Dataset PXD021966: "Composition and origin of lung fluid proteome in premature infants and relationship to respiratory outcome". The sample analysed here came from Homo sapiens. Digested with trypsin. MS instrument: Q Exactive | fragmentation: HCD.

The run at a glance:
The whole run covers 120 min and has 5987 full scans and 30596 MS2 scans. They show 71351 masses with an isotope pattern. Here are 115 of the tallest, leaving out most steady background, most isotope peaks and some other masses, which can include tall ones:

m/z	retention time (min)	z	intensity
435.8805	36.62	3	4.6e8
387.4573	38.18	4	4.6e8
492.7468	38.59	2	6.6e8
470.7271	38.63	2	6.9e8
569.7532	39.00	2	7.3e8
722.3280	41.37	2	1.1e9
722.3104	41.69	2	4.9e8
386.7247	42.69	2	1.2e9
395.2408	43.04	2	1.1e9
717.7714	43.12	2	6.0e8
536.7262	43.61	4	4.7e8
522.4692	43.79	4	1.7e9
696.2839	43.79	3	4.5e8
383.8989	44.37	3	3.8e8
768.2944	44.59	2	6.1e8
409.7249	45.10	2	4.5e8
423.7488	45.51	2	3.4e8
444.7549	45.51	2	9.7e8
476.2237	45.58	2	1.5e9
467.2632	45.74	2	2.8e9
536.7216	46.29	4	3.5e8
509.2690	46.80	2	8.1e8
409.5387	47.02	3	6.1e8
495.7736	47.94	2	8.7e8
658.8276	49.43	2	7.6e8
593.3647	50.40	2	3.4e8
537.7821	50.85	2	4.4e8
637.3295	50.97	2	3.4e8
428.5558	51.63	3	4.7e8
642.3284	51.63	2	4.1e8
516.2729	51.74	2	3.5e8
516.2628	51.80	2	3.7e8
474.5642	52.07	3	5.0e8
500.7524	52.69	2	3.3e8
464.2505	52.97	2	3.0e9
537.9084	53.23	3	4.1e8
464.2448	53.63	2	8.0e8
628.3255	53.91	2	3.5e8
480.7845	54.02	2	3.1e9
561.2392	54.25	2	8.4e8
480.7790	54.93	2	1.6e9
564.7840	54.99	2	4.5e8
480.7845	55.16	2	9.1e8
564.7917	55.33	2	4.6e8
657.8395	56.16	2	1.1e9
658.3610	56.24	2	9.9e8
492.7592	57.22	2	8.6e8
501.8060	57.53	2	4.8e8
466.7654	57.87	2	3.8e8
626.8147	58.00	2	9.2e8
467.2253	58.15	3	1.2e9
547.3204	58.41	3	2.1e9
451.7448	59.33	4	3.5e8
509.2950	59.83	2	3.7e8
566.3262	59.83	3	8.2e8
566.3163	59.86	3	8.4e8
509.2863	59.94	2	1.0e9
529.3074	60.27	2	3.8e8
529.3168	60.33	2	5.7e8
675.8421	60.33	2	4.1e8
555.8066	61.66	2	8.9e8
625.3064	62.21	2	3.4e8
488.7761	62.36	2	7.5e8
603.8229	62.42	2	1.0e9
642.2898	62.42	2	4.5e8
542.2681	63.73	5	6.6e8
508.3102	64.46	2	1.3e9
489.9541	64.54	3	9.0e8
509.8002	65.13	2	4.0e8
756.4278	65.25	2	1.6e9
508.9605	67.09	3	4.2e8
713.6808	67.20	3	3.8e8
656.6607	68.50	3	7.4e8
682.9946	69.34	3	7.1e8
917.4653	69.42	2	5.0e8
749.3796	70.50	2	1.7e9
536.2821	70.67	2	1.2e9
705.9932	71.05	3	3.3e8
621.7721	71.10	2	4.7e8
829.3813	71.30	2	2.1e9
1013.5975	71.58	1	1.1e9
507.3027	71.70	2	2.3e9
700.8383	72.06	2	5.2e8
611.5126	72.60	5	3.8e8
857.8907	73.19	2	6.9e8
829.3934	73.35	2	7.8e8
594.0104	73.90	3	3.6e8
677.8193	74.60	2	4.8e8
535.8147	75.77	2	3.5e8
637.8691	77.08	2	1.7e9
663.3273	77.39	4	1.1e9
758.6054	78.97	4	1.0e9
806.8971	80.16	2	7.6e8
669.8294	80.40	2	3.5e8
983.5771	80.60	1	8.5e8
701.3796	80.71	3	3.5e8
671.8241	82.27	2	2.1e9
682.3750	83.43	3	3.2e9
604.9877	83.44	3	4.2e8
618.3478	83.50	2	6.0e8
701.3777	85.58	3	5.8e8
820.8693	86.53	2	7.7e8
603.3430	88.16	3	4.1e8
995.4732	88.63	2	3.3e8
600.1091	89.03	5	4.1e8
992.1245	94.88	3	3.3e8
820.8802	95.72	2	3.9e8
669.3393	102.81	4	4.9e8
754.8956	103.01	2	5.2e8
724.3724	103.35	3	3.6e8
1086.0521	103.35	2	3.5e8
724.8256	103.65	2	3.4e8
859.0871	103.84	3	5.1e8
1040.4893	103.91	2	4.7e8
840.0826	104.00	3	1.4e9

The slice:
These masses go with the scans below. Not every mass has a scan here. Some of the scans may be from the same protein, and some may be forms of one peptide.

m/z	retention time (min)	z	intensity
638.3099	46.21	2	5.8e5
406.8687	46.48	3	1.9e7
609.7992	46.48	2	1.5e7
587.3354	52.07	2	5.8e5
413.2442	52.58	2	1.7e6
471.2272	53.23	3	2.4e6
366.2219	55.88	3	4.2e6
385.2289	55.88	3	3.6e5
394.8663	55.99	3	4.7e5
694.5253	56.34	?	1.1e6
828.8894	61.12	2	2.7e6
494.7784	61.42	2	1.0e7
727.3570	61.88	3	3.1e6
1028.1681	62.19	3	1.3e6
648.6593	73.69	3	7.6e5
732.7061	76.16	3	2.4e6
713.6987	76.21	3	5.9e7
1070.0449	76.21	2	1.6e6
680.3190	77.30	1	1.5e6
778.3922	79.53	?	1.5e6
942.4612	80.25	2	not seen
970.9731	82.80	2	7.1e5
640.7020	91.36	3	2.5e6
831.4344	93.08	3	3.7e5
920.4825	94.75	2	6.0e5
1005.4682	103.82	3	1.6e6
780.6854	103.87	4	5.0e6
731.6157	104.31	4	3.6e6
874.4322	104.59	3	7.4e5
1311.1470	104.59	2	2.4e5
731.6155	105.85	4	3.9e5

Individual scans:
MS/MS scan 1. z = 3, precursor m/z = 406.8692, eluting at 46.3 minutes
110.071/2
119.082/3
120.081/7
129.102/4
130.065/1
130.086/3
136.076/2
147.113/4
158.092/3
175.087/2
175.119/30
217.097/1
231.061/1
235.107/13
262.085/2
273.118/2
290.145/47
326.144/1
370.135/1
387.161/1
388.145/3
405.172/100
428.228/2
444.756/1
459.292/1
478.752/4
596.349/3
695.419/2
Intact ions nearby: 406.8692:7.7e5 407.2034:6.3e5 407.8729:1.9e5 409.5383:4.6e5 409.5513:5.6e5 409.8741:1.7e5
Fragment matches: y1 +K 147.113; y4 +QAL 459.292; y5 +H 596.349; y6 +V 695.419; y7^2+ +C(+57.02) 428.228; y8^2+ +T 478.752; y1-18 129.102; y1-17 130.086; a2 235.107; imm. H 110.071; imm. F 120.081
Top candidate: DFTC(+57.02)VHQALK
Est. probability: 99%
Not ruled out: none
From: Plasma protease C1 inhibitor (SERPING1, P05155)

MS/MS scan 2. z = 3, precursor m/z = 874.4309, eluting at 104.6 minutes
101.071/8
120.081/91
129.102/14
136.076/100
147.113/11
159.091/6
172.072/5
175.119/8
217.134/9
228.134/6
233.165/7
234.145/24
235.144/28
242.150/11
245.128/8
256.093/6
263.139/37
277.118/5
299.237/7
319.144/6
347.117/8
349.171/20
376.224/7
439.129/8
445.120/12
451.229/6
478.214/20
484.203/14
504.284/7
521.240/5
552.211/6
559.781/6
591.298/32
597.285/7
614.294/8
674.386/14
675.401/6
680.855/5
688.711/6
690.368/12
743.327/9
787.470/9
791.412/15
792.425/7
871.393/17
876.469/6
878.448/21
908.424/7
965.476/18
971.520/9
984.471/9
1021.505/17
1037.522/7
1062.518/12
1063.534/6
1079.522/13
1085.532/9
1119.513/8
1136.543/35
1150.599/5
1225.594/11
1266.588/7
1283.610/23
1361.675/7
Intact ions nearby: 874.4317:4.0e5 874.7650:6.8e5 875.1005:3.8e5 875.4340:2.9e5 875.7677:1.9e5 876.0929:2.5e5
Fragment matches: y1 +K 147.113; y2 +S 234.145; y3 +D 349.171; y4 +E 478.214; y5 +L 591.298; y6 +V 690.368; y7 +T 791.412; y8 +S 878.448; y9 +S 965.476; y10 +N 1079.522; y11 +G 1136.543; y12 +F 1283.610; b2 +VY 263.139; b3 +L 376.224; b4 +Q 504.284; b6 +GL 674.386; b7 +I 787.470; b10 +DC(+57.02)Y 1225.594; y1-18 129.102; y11-17 1119.513; y12-17 1266.588; b2-18 245.128; a2 235.144; int(GN) 172.072; int(LQ) 242.150; int(DC(+57.02)Y) 439.129; int(IDC(+57.02)Y) 552.211; imm. Q 101.071; imm. F 120.081; imm. Y 136.076
Top candidate: VYLQGLIDC(+57.02)YLFGNSSTVLEDSK
Est. probability: 99%
Not ruled out: none
From: Serum amyloid A-4 protein (SAA4, P35542)

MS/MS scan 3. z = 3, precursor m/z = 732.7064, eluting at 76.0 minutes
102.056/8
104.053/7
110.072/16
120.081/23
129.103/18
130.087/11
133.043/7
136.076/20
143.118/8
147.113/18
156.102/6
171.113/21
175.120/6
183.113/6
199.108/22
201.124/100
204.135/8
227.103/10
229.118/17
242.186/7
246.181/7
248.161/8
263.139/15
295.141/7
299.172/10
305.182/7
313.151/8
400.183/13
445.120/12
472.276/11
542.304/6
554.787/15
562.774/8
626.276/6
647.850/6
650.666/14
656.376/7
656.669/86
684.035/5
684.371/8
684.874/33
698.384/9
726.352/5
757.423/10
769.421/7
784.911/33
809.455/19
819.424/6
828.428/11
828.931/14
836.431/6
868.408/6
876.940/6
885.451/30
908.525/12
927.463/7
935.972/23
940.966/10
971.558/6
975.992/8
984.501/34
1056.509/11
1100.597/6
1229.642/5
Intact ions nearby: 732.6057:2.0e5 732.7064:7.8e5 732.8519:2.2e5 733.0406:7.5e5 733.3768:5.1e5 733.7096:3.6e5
Fragment matches: y1 +K 147.113; y2 +T 248.161; y5 +H(+57.02)TI 656.376; y6 +T 757.423; y8 +TL 971.558; y9 +E 1100.597; y10 +E 1229.642; y13^2+ +PEL 784.911; y14^2+ +S 828.428; y15^2+ +N 885.451; y16^2+ +T 935.972; y17^2+ +P 984.501; y17^3+ 656.669; b2 +DI 229.118; y1-18 129.103; y1-17 130.087; y14-18^2+ 819.424; y15-17^2+ 876.940; y16-17^2+ 927.463; y17-17^2+ 975.992; a2 201.124; int(PTN-18) 295.141; int(PTN) 313.151; int(PTNS) 400.183; int(PTNSPE) 626.276; imm. E 102.056; imm. H 110.072; y14^2+ isotope 828.931
Top candidate: DIPTNSPELEETLTH(+57.02)TITK
Est. probability: 70%
Not ruled out: none
From: Kininogen-1 (KNG1, P01042), if the peptide is right

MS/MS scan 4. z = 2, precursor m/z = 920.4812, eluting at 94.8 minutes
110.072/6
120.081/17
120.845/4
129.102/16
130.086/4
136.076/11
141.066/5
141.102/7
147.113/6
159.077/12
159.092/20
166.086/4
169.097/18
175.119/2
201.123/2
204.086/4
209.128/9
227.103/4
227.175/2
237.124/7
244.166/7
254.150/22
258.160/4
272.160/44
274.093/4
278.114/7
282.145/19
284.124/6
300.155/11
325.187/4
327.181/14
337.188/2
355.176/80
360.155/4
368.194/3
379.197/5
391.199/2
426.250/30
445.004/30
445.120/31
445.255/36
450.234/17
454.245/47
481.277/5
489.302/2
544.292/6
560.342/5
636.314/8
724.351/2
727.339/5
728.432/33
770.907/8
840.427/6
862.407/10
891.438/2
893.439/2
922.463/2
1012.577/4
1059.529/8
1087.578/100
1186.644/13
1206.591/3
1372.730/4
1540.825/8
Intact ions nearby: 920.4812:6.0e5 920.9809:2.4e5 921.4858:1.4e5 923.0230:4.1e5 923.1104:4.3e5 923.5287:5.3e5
Fragment matches: y1 +K 147.113; y4 +QIT 489.302; y5 +A 560.342; y7 +PA 728.432; y10 +PFD 1087.578; y10^2+ 544.292; y11 +V 1186.644; y12 +W 1372.730; y14 +PA 1540.825; y14^2+ 770.907; b2 +E(+57.02)I 300.155; y1-18 129.102; y1-17 130.086; b2-18 282.145; b3-18 379.197; b4-18 450.234; b5-18 636.314; a1 159.077; a2 272.160; int(PA-28) 141.102; int(PA) 169.097; int(DPA) 284.124; int(PAW) 355.176; int(PFD) 360.155; int(PAAQ) 368.194; int(PAWV) 454.245; int(PAAQI) 481.277; imm. F 120.081; imm. W 159.092
Top candidate: E(+57.02)IPAWVPFDPAAQITK
Est. probability: 35%
Not ruled out: (+57.02)-EIPAWVPFDPAAQITK (prob. 30%)
From: Zinc-alpha-2-glycoprotein (AZGP1, P25311), if the peptide is right

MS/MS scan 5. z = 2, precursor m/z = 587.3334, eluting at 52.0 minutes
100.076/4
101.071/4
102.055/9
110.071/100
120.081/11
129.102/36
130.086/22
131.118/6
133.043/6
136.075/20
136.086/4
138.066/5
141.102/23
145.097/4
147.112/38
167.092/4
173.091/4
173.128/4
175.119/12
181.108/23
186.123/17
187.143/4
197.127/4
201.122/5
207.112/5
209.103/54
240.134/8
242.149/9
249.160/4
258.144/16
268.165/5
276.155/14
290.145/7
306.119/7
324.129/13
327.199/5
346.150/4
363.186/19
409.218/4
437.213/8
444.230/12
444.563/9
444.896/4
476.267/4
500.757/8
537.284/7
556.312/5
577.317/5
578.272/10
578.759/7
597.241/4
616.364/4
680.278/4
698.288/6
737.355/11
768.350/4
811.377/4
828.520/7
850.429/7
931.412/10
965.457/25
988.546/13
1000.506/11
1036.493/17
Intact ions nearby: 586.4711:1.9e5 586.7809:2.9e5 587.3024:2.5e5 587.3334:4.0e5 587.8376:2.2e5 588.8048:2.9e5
Fragment matches: y1 +K 147.112; y2 +E 276.155; y5 +NLI 616.364; y7 +LV 828.520; y8 +C(+57.02) 988.546; b1 +(+57.02)-K 186.123; b2 +C(+57.02) 346.150; y1-18 129.102; y1-17 130.086; y2-18 258.144; imm. E 102.055; imm. C(cam) 133.043
Top candidate: (+57.02)-KC(+57.02)LVNLIEK
Est. probability: 75%
Not ruled out: K(+57.02)C(+57.02)LVNLIEK (prob. 15%)
From: Complement factor B (CFB, P00751)

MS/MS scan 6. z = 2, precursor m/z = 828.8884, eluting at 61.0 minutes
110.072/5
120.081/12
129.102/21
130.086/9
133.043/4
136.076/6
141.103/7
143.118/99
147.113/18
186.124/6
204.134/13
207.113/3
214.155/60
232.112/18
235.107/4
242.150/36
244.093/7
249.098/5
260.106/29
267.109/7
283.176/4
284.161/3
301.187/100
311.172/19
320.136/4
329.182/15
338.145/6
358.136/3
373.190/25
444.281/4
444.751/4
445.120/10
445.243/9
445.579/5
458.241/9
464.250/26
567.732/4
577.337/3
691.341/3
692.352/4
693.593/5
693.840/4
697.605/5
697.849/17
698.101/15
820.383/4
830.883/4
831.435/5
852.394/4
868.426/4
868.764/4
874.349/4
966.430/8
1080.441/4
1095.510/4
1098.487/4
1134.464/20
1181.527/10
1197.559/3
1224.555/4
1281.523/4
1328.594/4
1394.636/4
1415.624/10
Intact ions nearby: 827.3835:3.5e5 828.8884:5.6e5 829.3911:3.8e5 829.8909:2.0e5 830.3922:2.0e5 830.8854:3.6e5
Fragment matches: y1 +K 147.113; y2 +G 204.134; y3 +P 301.187; y4 +Y 464.250; y5 +I 577.337; y7 +C(+57.02)D 852.394; y8 +N 966.430; y10 +SQ 1181.527; y11 +F 1328.594; y12 +S 1415.624; b2 +(+57.02)-IA 242.150; b3 +S 329.182; b6 +FSQ 691.341; b9 +NC(+57.02)D 1080.441; y1-18 129.102; y1-17 130.086; y2-18 186.124; y3-18 283.176; y3-17 284.161; b3-18 311.172; b4-18 458.241; a1 143.118; a2 214.155; int(SF-28) 207.113; int(SF) 235.107; imm. F 120.081; imm. C(cam) 133.043; imm. Y 136.076
Top candidate: (+57.02)-IASFSQNC(+57.02)DIYPGK
Est. probability: 70%
Not ruled out: none
From: Kininogen-1 (KNG1, P01042), if the peptide is right

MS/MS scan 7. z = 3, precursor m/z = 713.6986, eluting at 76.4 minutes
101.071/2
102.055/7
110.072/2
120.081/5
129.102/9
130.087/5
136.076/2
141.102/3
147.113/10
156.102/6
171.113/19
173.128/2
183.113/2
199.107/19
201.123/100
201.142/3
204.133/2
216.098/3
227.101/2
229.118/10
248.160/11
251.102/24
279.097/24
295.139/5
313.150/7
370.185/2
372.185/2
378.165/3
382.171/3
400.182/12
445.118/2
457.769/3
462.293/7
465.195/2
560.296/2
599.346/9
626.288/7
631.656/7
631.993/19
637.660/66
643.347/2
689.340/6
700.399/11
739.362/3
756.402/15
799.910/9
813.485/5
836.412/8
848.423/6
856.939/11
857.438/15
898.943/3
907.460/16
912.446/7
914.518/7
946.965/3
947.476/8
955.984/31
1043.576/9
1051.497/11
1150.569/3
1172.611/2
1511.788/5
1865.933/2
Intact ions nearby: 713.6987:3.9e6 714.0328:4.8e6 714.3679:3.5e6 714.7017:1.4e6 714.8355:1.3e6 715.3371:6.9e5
Fragment matches: y1 +K 147.113; y2 +T 248.160; y4 +TI 462.293; y5 +H 599.346; y6 +T 700.399; y7 +L 813.485; y8 +T 914.518; y8^2+ 457.769; y9 +E 1043.576; y10 +E 1172.611; y11^2+ +L 643.347; y13 +PE 1511.788; y13^2+ 756.402; y14^2+ +S 799.910; y15^2+ +N 856.939; y16^2+ +T 907.460; y17^2+ +P 955.984; y17^3+ 637.660; b2 +DI 229.118; y1-18 129.102; y1-17 130.087; y15-17^2+ 848.423; y16-17^2+ 898.943; y17-18^2+ 946.965; y17-17^2+ 947.476; a2 201.123; int(PT-28) 171.113; int(PT) 199.107; int(TN) 216.098; int(PE) 227.101; int(PTN-18) 295.139; int(PTN) 313.150; int(PTNS) 400.182; imm. E 102.055; imm. H 110.072; y15^2+ isotope 857.438
Top candidate: DIPTNSPELEETLTHTITK
Est. probability: 99%
Not ruled out: none
From: Kininogen-1 (KNG1, P01042)

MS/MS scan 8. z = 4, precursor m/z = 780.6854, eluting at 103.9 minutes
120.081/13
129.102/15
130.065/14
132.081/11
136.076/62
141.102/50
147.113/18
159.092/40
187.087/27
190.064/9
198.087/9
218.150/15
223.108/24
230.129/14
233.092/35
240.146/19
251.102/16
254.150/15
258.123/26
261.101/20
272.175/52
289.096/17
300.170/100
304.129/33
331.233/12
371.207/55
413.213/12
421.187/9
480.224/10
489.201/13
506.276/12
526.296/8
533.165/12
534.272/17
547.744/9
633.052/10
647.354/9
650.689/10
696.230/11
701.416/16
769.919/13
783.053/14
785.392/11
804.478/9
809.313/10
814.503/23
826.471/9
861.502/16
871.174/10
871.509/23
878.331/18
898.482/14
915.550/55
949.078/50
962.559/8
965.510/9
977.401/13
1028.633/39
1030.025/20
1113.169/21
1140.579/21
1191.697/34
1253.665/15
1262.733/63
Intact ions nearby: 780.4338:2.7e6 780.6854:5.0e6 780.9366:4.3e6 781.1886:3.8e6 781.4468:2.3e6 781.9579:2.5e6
Fragment matches: y1 +K 147.113; y7 861.502; y8 +T 962.559; y16^2+ 949.078; y16^3+ 633.052; y19^2+ +TNL 1113.169; y21^3+ +SV 804.478; y23^3+ +AE 871.174; b2 +YS 251.102; y1-18 129.102; b2-18 233.092; b3-18 304.129; a2 223.108; imm. Y 136.076; imm. W 159.092; y23^3+ isotope 871.509
Top candidate: YSAWAESVTNLPQVIKQKLTPLYELVK isolated at M+1
Est. probability: 90%
Not ruled out: none
From: Complement component C7 (C7, P10643)

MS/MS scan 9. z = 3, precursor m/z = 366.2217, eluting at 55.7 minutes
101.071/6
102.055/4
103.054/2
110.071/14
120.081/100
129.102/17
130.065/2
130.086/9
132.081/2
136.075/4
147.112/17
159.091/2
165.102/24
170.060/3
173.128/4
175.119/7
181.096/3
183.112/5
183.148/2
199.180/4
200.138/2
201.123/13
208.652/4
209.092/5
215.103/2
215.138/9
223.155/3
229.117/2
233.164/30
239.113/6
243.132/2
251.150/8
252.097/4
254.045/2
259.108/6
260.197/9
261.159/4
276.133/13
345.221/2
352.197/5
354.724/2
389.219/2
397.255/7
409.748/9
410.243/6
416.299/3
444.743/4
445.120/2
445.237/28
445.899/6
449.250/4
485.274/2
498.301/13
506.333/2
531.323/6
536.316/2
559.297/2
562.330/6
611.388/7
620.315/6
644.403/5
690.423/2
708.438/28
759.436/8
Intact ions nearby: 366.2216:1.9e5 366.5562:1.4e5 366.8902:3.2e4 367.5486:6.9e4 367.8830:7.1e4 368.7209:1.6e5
Fragment matches: y1 +K 147.112; y2 +L 260.197; y3 +H 397.255; y4 +T 498.301; y5 +L 611.388; y6 +P 708.438; y6^2+ 354.724; b2 +LF 261.159; b3 +Q 389.219; y1-18 129.102; y1-17 130.086; y6-18 690.423; y7-18^2+ 409.748; y7-17^2+ 410.243; a2 233.164; int(LT) 215.138; int(HL-28) 223.155; int(TH) 239.113; int(HL) 251.150; int(FQ) 276.133; int(LTH) 352.197; int(PLTH) 449.250; int(PLTHL) 562.330; imm. Q 101.071; imm. H 110.071; imm. F 120.081
Top candidate: LFQPLTHLK
Est. probability: 99%
Not ruled out: none
From: Carboxypeptidase N subunit 2 (CPN2, P22792)

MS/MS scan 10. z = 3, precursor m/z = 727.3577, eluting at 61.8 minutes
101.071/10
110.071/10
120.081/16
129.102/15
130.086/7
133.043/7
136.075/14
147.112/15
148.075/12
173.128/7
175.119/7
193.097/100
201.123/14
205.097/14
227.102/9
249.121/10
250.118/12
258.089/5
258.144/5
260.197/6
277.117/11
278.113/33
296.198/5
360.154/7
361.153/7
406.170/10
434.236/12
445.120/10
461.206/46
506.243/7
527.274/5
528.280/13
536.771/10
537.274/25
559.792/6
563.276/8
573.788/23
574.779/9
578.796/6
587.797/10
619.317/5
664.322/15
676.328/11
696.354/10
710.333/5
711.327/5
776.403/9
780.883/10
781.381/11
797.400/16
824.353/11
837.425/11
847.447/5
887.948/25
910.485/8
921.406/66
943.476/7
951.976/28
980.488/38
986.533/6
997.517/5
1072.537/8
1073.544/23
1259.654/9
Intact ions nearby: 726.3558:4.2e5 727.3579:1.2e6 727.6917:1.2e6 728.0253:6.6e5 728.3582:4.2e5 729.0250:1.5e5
Fragment matches: y1 +R 175.119; y4 +GTT 434.236; y5 +E 563.276; y6 +T 664.322; y7 +C(+57.02) 824.353; y8 +P 921.406; y8^2+ 461.206; y13^2+ 780.883; y14^2+ +I 837.425; y15^2+ +T 887.948; y16^2+ +Q 951.976; y17^2+ +G 980.488; b2 +(+57.02)-YG 278.113; b3 +Q 406.170; b6 +TIR 776.403; b8 +PI 986.533; b9^2+ +C(+57.02) 573.788; b10 +L 1259.654; a1 193.097; a2 250.118; int(PC(+57.02)) 258.089; int(RPIC(+57.02)) 527.274; imm. Q 101.071; imm. C(cam) 133.043; imm. Y 136.075; y13^2+ isotope 781.381
Top candidate: (+57.02)-YGQTIRPIC(+57.02)LPC(+57.02)TEGTTR
Est. probability: 75%
Not ruled out: none
From: Complement factor B (CFB, P00751), if the peptide is right

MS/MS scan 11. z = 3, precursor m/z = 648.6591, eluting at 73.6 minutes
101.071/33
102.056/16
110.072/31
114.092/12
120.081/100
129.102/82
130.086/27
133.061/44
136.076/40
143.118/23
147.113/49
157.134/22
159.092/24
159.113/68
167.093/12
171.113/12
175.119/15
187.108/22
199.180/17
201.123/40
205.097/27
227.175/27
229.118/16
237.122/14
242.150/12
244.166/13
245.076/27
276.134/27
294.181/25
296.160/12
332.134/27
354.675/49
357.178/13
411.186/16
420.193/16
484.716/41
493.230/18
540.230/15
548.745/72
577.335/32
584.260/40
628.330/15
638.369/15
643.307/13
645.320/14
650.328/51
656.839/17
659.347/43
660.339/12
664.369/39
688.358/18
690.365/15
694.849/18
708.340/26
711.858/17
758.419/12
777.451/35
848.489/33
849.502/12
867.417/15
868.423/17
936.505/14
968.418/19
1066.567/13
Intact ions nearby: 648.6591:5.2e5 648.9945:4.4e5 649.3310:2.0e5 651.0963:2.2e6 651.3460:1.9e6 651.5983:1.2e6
Fragment matches: y1 +K 147.113; y2 +F 294.181; y5 +PSV 577.335; y6 +S 664.369; y7 +L 777.451; y8 +A 848.489; b5 708.340; b5^2+ 354.675; b6^2+ +M 420.193; b7 +E 968.418; b7^2+ 484.716; b8^2+ +Q 548.745; b9^2+ +A 584.260; y1-18 129.102; y1-17 130.086; b6-18^2+ 411.186; b8-17^2+ 540.230; a1 167.093; imm. Q 101.071; imm. E 102.056; imm. H 110.072; imm. F 120.081
Top candidate: H(+57.02)RLEDMEQALSPSVFK
Est. probability: 45%
Not ruled out: HRLE(+57.02)DMEQALSPSVFK (prob. 10%); (+57.02)-HRLEDMEQALSPSVFK (prob. 10%); HRLED(+57.02)MEQALSPSVFK (prob. 5%)
From: Plasma protease C1 inhibitor (SERPING1, P05155), if the peptide is right

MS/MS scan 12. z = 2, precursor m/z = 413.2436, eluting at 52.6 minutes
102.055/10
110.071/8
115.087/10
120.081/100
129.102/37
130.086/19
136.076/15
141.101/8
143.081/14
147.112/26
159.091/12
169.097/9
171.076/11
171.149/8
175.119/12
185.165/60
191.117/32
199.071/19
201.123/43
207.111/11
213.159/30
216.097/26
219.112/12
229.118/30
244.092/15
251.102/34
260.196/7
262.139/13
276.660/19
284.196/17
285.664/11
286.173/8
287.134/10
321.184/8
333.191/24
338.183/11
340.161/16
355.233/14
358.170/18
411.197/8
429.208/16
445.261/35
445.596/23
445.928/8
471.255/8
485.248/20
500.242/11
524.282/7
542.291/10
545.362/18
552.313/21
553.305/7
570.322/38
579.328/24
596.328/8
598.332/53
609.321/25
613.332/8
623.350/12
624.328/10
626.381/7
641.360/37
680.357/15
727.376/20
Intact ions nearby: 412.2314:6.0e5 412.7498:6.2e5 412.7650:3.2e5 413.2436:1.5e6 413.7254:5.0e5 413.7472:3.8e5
Fragment matches: y3 +GPL 286.173; b6-18 579.328
Top candidate: IQALNGPL
Est. probability: 15%
Not ruled out: LVLEHSK (prob. 10%)
From: Tenascin (TNC, P24821), if the peptide is right

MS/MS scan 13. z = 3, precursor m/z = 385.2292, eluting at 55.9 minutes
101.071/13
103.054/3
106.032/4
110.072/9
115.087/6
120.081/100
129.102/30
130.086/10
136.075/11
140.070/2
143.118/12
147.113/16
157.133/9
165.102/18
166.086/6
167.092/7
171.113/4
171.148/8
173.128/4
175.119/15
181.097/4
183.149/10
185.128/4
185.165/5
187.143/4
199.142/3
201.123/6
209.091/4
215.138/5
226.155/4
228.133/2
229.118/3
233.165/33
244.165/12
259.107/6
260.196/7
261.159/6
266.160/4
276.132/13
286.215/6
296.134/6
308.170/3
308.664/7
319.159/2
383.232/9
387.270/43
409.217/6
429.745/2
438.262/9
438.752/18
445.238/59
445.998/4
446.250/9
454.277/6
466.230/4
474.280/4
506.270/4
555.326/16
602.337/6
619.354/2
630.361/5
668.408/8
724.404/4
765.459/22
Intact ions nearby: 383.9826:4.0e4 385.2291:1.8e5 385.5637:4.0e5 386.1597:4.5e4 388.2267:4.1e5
Relative to scan 9, the neutral mass is about 57.02 Da heavier. Recurring here: scan 9's b2, y1 and y2. Moved by the same mass, divided by the ion's charge: scan 9's y3 to 454.277, y4 to 555.326, y5 to 668.408, y6 to 765.459, y6^2+ to 383.232.
Fragment matches: y1 +K 147.113; y2 +L 260.196; y3 +H(+57.02) 454.277; y4 +T 555.326; y5 +L 668.408; y6 +P 765.459; y6^2+ 383.232; b2 +LF 261.159; y1-18 129.102; y1-17 130.086; y7-18^2+ 438.262; y7-17^2+ 438.752; a2 233.165; int(LTH(+57.02)) 409.217; int(PLTH(+57.02)) 506.270; int(PLTH(+57.02)L) 619.354; imm. Q 101.071; imm. H 110.072; imm. F 120.081
Top candidate: LFQPLTH(+57.02)LK
Est. probability: 90%
Not ruled out: none
From: Carboxypeptidase N subunit 2 (CPN2, P22792)

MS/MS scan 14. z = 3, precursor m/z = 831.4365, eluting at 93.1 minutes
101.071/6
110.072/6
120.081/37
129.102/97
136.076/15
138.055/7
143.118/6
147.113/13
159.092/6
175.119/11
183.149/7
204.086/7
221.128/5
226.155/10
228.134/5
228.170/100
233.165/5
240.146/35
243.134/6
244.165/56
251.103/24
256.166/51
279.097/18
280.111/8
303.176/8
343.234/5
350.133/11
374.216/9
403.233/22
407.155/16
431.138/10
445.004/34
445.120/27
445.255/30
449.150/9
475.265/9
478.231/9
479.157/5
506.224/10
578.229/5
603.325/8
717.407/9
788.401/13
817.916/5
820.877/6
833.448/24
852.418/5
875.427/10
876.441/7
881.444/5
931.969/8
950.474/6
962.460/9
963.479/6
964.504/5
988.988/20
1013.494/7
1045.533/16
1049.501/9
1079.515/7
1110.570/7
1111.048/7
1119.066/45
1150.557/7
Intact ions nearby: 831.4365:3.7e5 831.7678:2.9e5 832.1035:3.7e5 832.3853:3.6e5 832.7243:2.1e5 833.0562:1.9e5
Fragment matches: y1 +R 175.119; y7 717.407; y15^2+ 881.444; y16^2+ +T 931.969; y17^2+ +N 988.988; y18^2+ +L 1045.533; y19^2+ +F 1119.066; b2 +(+57.02)-VV 256.166; b3 +F 403.233; a1 129.102; a2 228.170; int(LN) 228.134; imm. Q 101.071; imm. F 120.081
Top candidate: (+57.02)-VVFLNTQLC(+57.02)QFRPDAFGGLPR
Est. probability: 30%
Not ruled out: none
From: Carboxypeptidase N subunit 2 (CPN2, P22792), if the peptide is right

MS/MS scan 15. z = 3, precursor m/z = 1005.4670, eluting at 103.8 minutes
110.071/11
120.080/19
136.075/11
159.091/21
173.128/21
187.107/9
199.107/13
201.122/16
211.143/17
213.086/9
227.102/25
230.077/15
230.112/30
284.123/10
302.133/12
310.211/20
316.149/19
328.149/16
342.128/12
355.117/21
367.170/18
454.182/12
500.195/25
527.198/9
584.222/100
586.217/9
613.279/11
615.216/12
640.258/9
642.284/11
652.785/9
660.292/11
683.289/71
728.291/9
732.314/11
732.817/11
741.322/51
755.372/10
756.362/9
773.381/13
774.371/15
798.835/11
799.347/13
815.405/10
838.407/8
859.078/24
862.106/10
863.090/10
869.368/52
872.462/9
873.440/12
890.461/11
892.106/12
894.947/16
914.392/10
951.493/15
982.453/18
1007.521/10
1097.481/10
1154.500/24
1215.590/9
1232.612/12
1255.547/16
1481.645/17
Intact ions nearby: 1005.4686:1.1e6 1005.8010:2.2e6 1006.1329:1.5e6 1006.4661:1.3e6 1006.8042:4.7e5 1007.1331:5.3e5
Fragment matches: y2 +PN 230.112; y3 +H 367.170; y4 +C(+57.02) 527.198; y5 +G 584.222; y6 +V 683.289; y7 +W 869.368; y8 +L 982.453; y9 +D 1097.481; y10 +G 1154.500; y11 +T 1255.547; y13 +PE 1481.645; y13^2+ 741.322; y14^2+ +D 798.835; b2 +SL 201.122; b3 +D 316.149; b8 890.461; b11 +DNI 1232.612; y2-17 213.086; y13-18^2+ 732.314; y13-17^2+ 732.817; b6-18 660.292; b7-18 773.381; b7-17 774.371; b11-17 1215.590; a2 173.128; int(SV) 187.107; int(PE-28) 199.107; int(PE) 227.102; int(DN) 230.077; int(SVD-18) 284.123; int(SVD) 302.133; int(PET) 328.149; int(DPE) 342.128; int(GC(+57.02)H) 355.117; int(VGC(+57.02)H) 454.182; int(PETGD) 500.195; int(PETGDL) 613.279; imm. H 110.071; imm. F 120.080; imm. W 159.091
Top candidate: SLDFNTLVDNISVDPETGDLWVGC(+57.02)HPN
Est. probability: 99%
Not ruled out: none
From: Serum paraoxonase/arylesterase 1 (PON1, P27169)

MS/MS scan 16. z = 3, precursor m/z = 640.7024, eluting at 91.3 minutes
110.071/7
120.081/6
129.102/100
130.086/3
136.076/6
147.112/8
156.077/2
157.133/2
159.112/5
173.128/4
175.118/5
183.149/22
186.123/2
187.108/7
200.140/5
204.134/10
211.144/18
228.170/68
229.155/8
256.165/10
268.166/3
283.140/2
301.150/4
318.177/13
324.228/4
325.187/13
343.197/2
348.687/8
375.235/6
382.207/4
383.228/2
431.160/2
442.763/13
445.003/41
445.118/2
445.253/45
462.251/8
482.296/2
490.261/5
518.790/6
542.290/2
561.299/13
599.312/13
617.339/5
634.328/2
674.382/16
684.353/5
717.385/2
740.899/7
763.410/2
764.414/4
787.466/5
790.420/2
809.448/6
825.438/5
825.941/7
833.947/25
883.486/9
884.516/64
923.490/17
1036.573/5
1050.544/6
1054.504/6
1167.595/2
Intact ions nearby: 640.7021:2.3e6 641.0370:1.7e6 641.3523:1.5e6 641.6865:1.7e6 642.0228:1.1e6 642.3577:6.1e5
Fragment matches: y1 +R 175.118; y3 +VT 375.235; y4 +D 490.261; y5 +A 561.299; y6 +L 674.382; y7 +L 787.466; y8 +P 884.516; y8^2+ 442.763; b5 542.290; b6 +G 599.312; b7^2+ +P 348.687; b8 +L 809.448; b9 +N 923.490; b9^2+ 462.251; b10 +I 1036.573; b10^2+ 518.790; int(LGP) 268.166; int(IPL) 324.228; int(PLN) 325.187; int(GPLN) 382.207
Top candidate: KE(+57.02)GGLGPLNIPLLADVTR
Est. probability: 60%
Not ruled out: (+57.02)-KEGGLGPLNIPLLADVTR (prob. 5%); K(+57.02)EGGLGPLNIPLLADVTR (prob. 5%)
From: Peroxiredoxin-2 (PRDX2, P32119), if the peptide is right

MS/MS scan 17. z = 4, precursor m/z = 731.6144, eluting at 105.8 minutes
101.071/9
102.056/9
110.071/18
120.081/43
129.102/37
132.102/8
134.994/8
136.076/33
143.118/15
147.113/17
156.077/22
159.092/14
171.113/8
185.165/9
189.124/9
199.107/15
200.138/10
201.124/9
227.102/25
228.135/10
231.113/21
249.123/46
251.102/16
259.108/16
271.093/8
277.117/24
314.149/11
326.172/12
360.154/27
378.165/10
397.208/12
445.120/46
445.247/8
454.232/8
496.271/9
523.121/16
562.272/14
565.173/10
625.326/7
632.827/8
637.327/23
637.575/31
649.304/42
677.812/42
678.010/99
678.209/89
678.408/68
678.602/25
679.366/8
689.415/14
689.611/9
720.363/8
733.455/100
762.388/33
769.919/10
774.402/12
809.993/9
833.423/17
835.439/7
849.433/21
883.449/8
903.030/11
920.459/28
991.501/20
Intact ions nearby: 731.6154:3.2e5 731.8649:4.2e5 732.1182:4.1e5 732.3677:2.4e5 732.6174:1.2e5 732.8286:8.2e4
Fragment matches: y1 +H 156.077; y4 +SRY 562.272; y5 +S 649.304; y6 +L 762.388; y7 +A 833.423; y8 +S 920.459; y9 +A 991.501; y23^3+ 849.433; y23^4+ 637.327; b2 +EF 277.117; b3 +T 378.165; b2-18 259.108; b3-18 360.154; a1 102.056; a2 249.123; int(PEV) 326.172; int(PEVQ) 454.232; imm. Q 101.071; imm. H 110.071; imm. F 120.081; imm. Y 136.076; imm. W 159.092; y23^4+ isotope 637.575
Top candidate: EFTPEVQASWQKMVTAVASALSSRYH
Est. probability: 90%
Not ruled out: none
From: Hemoglobin subunit gamma-1 (HBG1, P69891) (or a close relative)

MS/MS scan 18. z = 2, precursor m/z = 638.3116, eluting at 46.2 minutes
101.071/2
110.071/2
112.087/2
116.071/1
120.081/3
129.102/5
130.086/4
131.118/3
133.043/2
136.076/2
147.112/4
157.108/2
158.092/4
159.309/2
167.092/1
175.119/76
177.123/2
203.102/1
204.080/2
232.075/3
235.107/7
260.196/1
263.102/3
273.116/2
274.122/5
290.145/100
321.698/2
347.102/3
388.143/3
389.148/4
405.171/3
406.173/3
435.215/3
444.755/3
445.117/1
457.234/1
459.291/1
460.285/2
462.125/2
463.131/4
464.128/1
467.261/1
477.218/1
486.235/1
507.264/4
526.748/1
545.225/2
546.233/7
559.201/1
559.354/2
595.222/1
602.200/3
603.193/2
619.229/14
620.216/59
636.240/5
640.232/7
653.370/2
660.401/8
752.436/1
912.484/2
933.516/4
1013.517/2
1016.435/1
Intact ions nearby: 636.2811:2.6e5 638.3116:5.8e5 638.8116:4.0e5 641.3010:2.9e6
Fragment matches: y1 +K 147.112; y2 +L 260.196; y4 +QA 459.291; y5 +H(+57.02) 653.370; y6 +V 752.436; y8 +TC(+57.02) 1013.517; y8^2+ 507.264; b2 +DF 263.102; b8 1016.435; y1-18 129.102; y1-17 130.086; a2 235.107; imm. Q 101.071; imm. H 110.071; imm. F 120.081; imm. C(cam) 133.043
Top candidate: DFTC(+57.02)VH(+57.02)QALK
Est. probability: 40%
Not ruled out: none
From: Plasma protease C1 inhibitor (SERPING1, P05155), if the peptide is right

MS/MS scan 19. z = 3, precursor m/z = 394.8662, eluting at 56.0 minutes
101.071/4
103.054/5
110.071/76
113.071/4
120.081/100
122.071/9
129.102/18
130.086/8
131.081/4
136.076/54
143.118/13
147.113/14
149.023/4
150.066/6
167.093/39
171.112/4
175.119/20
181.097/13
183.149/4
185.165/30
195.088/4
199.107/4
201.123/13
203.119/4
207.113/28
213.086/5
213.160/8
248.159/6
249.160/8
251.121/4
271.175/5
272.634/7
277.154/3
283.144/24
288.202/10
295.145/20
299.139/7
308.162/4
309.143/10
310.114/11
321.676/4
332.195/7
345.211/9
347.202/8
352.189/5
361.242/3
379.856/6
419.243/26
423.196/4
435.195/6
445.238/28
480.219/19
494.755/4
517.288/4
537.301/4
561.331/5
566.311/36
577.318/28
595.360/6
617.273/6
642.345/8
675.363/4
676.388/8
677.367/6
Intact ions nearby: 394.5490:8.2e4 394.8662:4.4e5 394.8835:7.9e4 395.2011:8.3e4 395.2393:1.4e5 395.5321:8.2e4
Fragment matches: y1 +R 175.119; y2 +L 288.202; y3 +M 419.243; y4 +F 566.311; y5^2+ +H 352.189; y8^2+ +DLG 494.755; b2 +H(+57.02)D 310.114; b3 +L 423.196; b4 +G 480.219; b5 +H 617.273; b5^2+ 309.143; y2-17 271.175; a1 167.093; int(LG-28) 143.118; int(LG) 171.112; int(GH) 195.088; imm. H 110.071; imm. F 120.081
Top candidate: H(+57.02)DLGHFMLR
Est. probability: 60%
Not ruled out: (+57.02)-HDLGHFMLR (prob. 30%)
From: Flavin reductase (NADPH) (BLVRB, P30043)

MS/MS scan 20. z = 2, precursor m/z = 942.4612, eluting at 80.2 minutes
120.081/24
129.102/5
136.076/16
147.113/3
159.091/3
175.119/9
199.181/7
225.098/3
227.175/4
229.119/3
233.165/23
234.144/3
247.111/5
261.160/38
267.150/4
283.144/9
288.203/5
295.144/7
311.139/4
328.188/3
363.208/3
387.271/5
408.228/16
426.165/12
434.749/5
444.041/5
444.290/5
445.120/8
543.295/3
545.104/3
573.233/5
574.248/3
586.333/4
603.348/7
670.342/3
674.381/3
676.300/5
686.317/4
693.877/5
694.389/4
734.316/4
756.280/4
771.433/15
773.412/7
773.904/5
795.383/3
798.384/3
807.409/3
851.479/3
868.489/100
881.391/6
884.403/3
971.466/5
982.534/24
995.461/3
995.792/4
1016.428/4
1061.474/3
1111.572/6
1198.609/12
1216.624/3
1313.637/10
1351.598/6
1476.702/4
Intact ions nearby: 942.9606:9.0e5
Fragment matches: y1 +R 175.119; y2 +L 288.203; y3 +V 387.271; y5 +SE 603.348; y6 +A 674.381; y7 +P 771.433; y8 +P 868.489; y8^2+ 434.749; y9 +N 982.534; y10 +E 1111.572; y11 +S 1198.609; y12 +D 1313.637; y13 +Y 1476.702; b2 +IF 261.160; b3 +F 408.228; b5 +YD 686.317; b8 +SEN 1016.428; b12-17 1351.598; a2 233.165; int(EV) 229.119; int(FF-28) 267.150; int(FY-28) 283.144; int(FF) 295.144; int(FY) 311.139; int(FYD) 426.165; int(FFYD) 573.233; imm. F 120.081; imm. Y 136.076
Top candidate: IFFYDSENPPASEVLR
Est. probability: 99%
Not ruled out: none
From: Serum paraoxonase/arylesterase 1 (PON1, P27169)

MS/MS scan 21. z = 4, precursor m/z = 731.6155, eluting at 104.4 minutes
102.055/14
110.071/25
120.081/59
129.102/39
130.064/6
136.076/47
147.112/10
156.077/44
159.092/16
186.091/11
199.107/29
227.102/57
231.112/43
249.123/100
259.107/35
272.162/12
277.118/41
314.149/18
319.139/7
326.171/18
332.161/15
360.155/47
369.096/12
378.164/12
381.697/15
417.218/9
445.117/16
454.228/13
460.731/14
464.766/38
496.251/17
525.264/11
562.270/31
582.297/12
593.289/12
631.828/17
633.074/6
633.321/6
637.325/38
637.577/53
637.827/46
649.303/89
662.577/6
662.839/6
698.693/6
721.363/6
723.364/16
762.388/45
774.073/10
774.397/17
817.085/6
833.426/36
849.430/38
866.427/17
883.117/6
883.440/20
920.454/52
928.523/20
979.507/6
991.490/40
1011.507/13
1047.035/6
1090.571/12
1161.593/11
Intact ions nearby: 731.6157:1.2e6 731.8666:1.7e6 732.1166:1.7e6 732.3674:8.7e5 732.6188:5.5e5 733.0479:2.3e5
The same precursor as scan 17. Recurring here: that scan's y4, y5, y6, y7, y8, y9, y23^3+ and y23^4+.
Fragment matches: y1 +H 156.077; y2 +Y 319.139; y4 +SR 562.270; y5 +S 649.303; y6 +L 762.388; y6^2+ 381.697; y7 +A 833.426; y7^2+ 417.218; y8 +S 920.454; y8^2+ 460.731; y9 +A 991.490; y9^2+ 496.251; y10 +V 1090.571; y11 +A 1161.593; y12^2+ +T 631.828; y18^2+ 1011.507; y19^2+ +A 1047.035; y21^3+ +VQ 774.073; y22^3+ +E 817.085; y23^3+ +P 849.430; y23^4+ 637.325; y24^3+ +T 883.117; b2 +EF 277.118; b3 +T 378.164; b2-18 259.107; b3-18 360.155; a1 102.055; a2 249.123; int(TP) 199.107; int(PE) 227.102; int(VTA) 272.162; int(PEV) 326.171; int(MVT) 332.161; int(PEVQ) 454.228; int(PEVQA) 525.264; imm. H 110.071; imm. F 120.081; imm. Y 136.076; imm. W 159.092; y23^4+ isotope 637.577; y23^4+ 2nd isotope 637.827
Top candidate: EFTPEVQASWQKMVTAVASALSSRYH
Est. probability: 99%
Not ruled out: none
From: Hemoglobin subunit gamma-1 (HBG1, P69891) (or a close relative)

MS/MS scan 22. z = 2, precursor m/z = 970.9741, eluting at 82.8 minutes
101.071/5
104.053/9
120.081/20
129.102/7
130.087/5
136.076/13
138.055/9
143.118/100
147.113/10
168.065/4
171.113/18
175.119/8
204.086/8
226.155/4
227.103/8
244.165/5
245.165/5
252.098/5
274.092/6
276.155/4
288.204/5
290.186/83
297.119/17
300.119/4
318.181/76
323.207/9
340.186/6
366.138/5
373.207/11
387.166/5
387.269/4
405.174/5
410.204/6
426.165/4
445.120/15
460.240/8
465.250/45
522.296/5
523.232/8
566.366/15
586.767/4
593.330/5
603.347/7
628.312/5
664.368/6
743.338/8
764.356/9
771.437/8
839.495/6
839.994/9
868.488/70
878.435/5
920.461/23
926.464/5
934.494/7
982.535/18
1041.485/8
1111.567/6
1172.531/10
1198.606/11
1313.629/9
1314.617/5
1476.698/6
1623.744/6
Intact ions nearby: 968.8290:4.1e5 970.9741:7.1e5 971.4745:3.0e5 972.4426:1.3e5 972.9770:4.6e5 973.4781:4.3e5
Compared with scan 20, the neutral mass is about 57.03 Da heavier. Shared peaks include that scan's y5, y7, y8, y9, y10, y11, y12 and y13. Moved by the same mass: scan 20's b2 to 318.181, b3 to 465.250, b5 to 743.338.
Fragment matches: y1 +R 175.119; y2 +L 288.204; y3 +V 387.269; y5 +SE 603.347; y7 +PA 771.437; y8 +P 868.488; y9 +N 982.535; y10 +E 1111.567; y11 +S 1198.606; y12 +D 1313.629; y13 +Y 1476.698; y14 +F 1623.744; b1 +(+57.02)-I 171.113; b2 +F 318.181; b3 +F 465.250; b4 +Y 628.312; b5 +D 743.338; a1 143.118; a2 290.186; int(FYD) 426.165; imm. F 120.081; imm. Y 136.076
Top candidate: (+57.02)-IFFYDSENPPASEVLR
Est. probability: 90%
Not ruled out: none
From: Serum paraoxonase/arylesterase 1 (PON1, P27169)

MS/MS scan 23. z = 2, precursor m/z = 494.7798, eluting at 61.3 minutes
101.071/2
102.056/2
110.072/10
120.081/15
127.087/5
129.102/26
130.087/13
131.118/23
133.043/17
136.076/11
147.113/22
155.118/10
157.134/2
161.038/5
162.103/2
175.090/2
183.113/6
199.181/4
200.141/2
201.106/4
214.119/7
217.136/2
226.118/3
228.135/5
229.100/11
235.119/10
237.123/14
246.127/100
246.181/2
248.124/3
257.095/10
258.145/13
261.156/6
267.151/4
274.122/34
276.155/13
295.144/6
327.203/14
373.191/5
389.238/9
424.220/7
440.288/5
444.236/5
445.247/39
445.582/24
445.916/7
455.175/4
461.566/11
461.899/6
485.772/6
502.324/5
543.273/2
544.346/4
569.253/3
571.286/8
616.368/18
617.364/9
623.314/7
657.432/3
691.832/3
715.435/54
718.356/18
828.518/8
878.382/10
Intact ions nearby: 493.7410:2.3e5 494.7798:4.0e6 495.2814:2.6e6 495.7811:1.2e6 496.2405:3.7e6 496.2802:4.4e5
Fragment matches: y1 +K 147.113; y2 +E 276.155; y3 +I 389.238; y4 +L 502.324; y5 +N 616.368; y6 +V 715.435; y7 +L 828.518; b2 +C(+57.02)L 274.122; b3 +V 373.191; y1-18 129.102; y1-17 130.087; y2-18 258.145; a1 133.043; a2 246.127; parent-18^2+ 485.772; int(NL-28) 200.141; int(VN) 214.119; int(NL) 228.135; int(LVN) 327.203; int(LVNL) 440.288; imm. E 102.056
Top candidate: C(+57.02)LVNLIEK
Est. probability: 99%
Not ruled out: none
From: Complement factor B (CFB, P00751)

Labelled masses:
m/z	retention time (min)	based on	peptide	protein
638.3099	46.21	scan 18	DFTC(+57.02)VH(+57.02)QALK (only a guess)	SERPING1, if the peptide is right
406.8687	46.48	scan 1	DFTC(+57.02)VHQALK	SERPING1
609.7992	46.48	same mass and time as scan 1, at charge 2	DFTC(+57.02)VHQALK	SERPING1
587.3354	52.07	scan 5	(+57.02)-KC(+57.02)LVNLIEK (site uncertain)	CFB
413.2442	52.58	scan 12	IQALNGPL (only a guess)	TNC, if the peptide is right
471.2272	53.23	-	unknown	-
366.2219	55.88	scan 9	LFQPLTHLK	CPN2
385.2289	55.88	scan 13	LFQPLTH(+57.02)LK	CPN2
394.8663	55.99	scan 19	H(+57.02)DLGHFMLR (site uncertain)	BLVRB
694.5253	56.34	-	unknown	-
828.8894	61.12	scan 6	(+57.02)-IASFSQNC(+57.02)DIYPGK (uncertain)	KNG1, if the peptide is right
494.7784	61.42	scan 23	C(+57.02)LVNLIEK	CFB
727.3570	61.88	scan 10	(+57.02)-YGQTIRPIC(+57.02)LPC(+57.02)TEGTTR (uncertain)	CFB, if the peptide is right
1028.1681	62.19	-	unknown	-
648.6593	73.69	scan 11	H(+57.02)RLEDMEQALSPSVFK (only a guess)	SERPING1, if the peptide is right
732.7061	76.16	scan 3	DIPTNSPELEETLTH(+57.02)TITK (uncertain)	KNG1, if the peptide is right
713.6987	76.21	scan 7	DIPTNSPELEETLTHTITK	KNG1
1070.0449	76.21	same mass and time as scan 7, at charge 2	DIPTNSPELEETLTHTITK	KNG1
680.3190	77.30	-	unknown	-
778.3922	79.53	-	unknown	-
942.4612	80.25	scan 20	IFFYDSENPPASEVLR	PON1
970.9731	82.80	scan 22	(+57.02)-IFFYDSENPPASEVLR	PON1
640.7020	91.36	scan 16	KE(+57.02)GGLGPLNIPLLADVTR (uncertain)	PRDX2, if the peptide is right
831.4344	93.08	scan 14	(+57.02)-VVFLNTQLC(+57.02)QFRPDAFGGLPR (only a guess)	CPN2, if the peptide is right
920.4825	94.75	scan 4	E(+57.02)IPAWVPFDPAAQITK (only a guess)	AZGP1, if the peptide is right
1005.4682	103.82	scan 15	SLDFNTLVDNISVDPETGDLWVGC(+57.02)HPN	PON1
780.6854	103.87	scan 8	YSAWAESVTNLPQVIKQKLTPLYELVK isolated at M+1	C7
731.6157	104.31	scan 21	EFTPEVQASWQKMVTAVASALSSRYH	HBG1 (or a close relative)
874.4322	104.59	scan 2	VYLQGLIDC(+57.02)YLFGNSSTVLEDSK	SAA4
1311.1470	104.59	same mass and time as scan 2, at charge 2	VYLQGLIDC(+57.02)YLFGNSSTVLEDSK	SAA4
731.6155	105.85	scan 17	EFTPEVQASWQKMVTAVASALSSRYH	HBG1 (or a close relative)

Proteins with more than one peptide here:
- Scans 5 and 23: 2 peptides of Complement factor B (CFB, P00751). These scans cover residues 291-299 of its 764 residues. Scan 10 may belong here too.
- Scans 15, 20 and 22: 2 peptides of Serum paraoxonase/arylesterase 1 (PON1, P27169). These scans cover residues 261-287 and 291-306 of its 355 residues.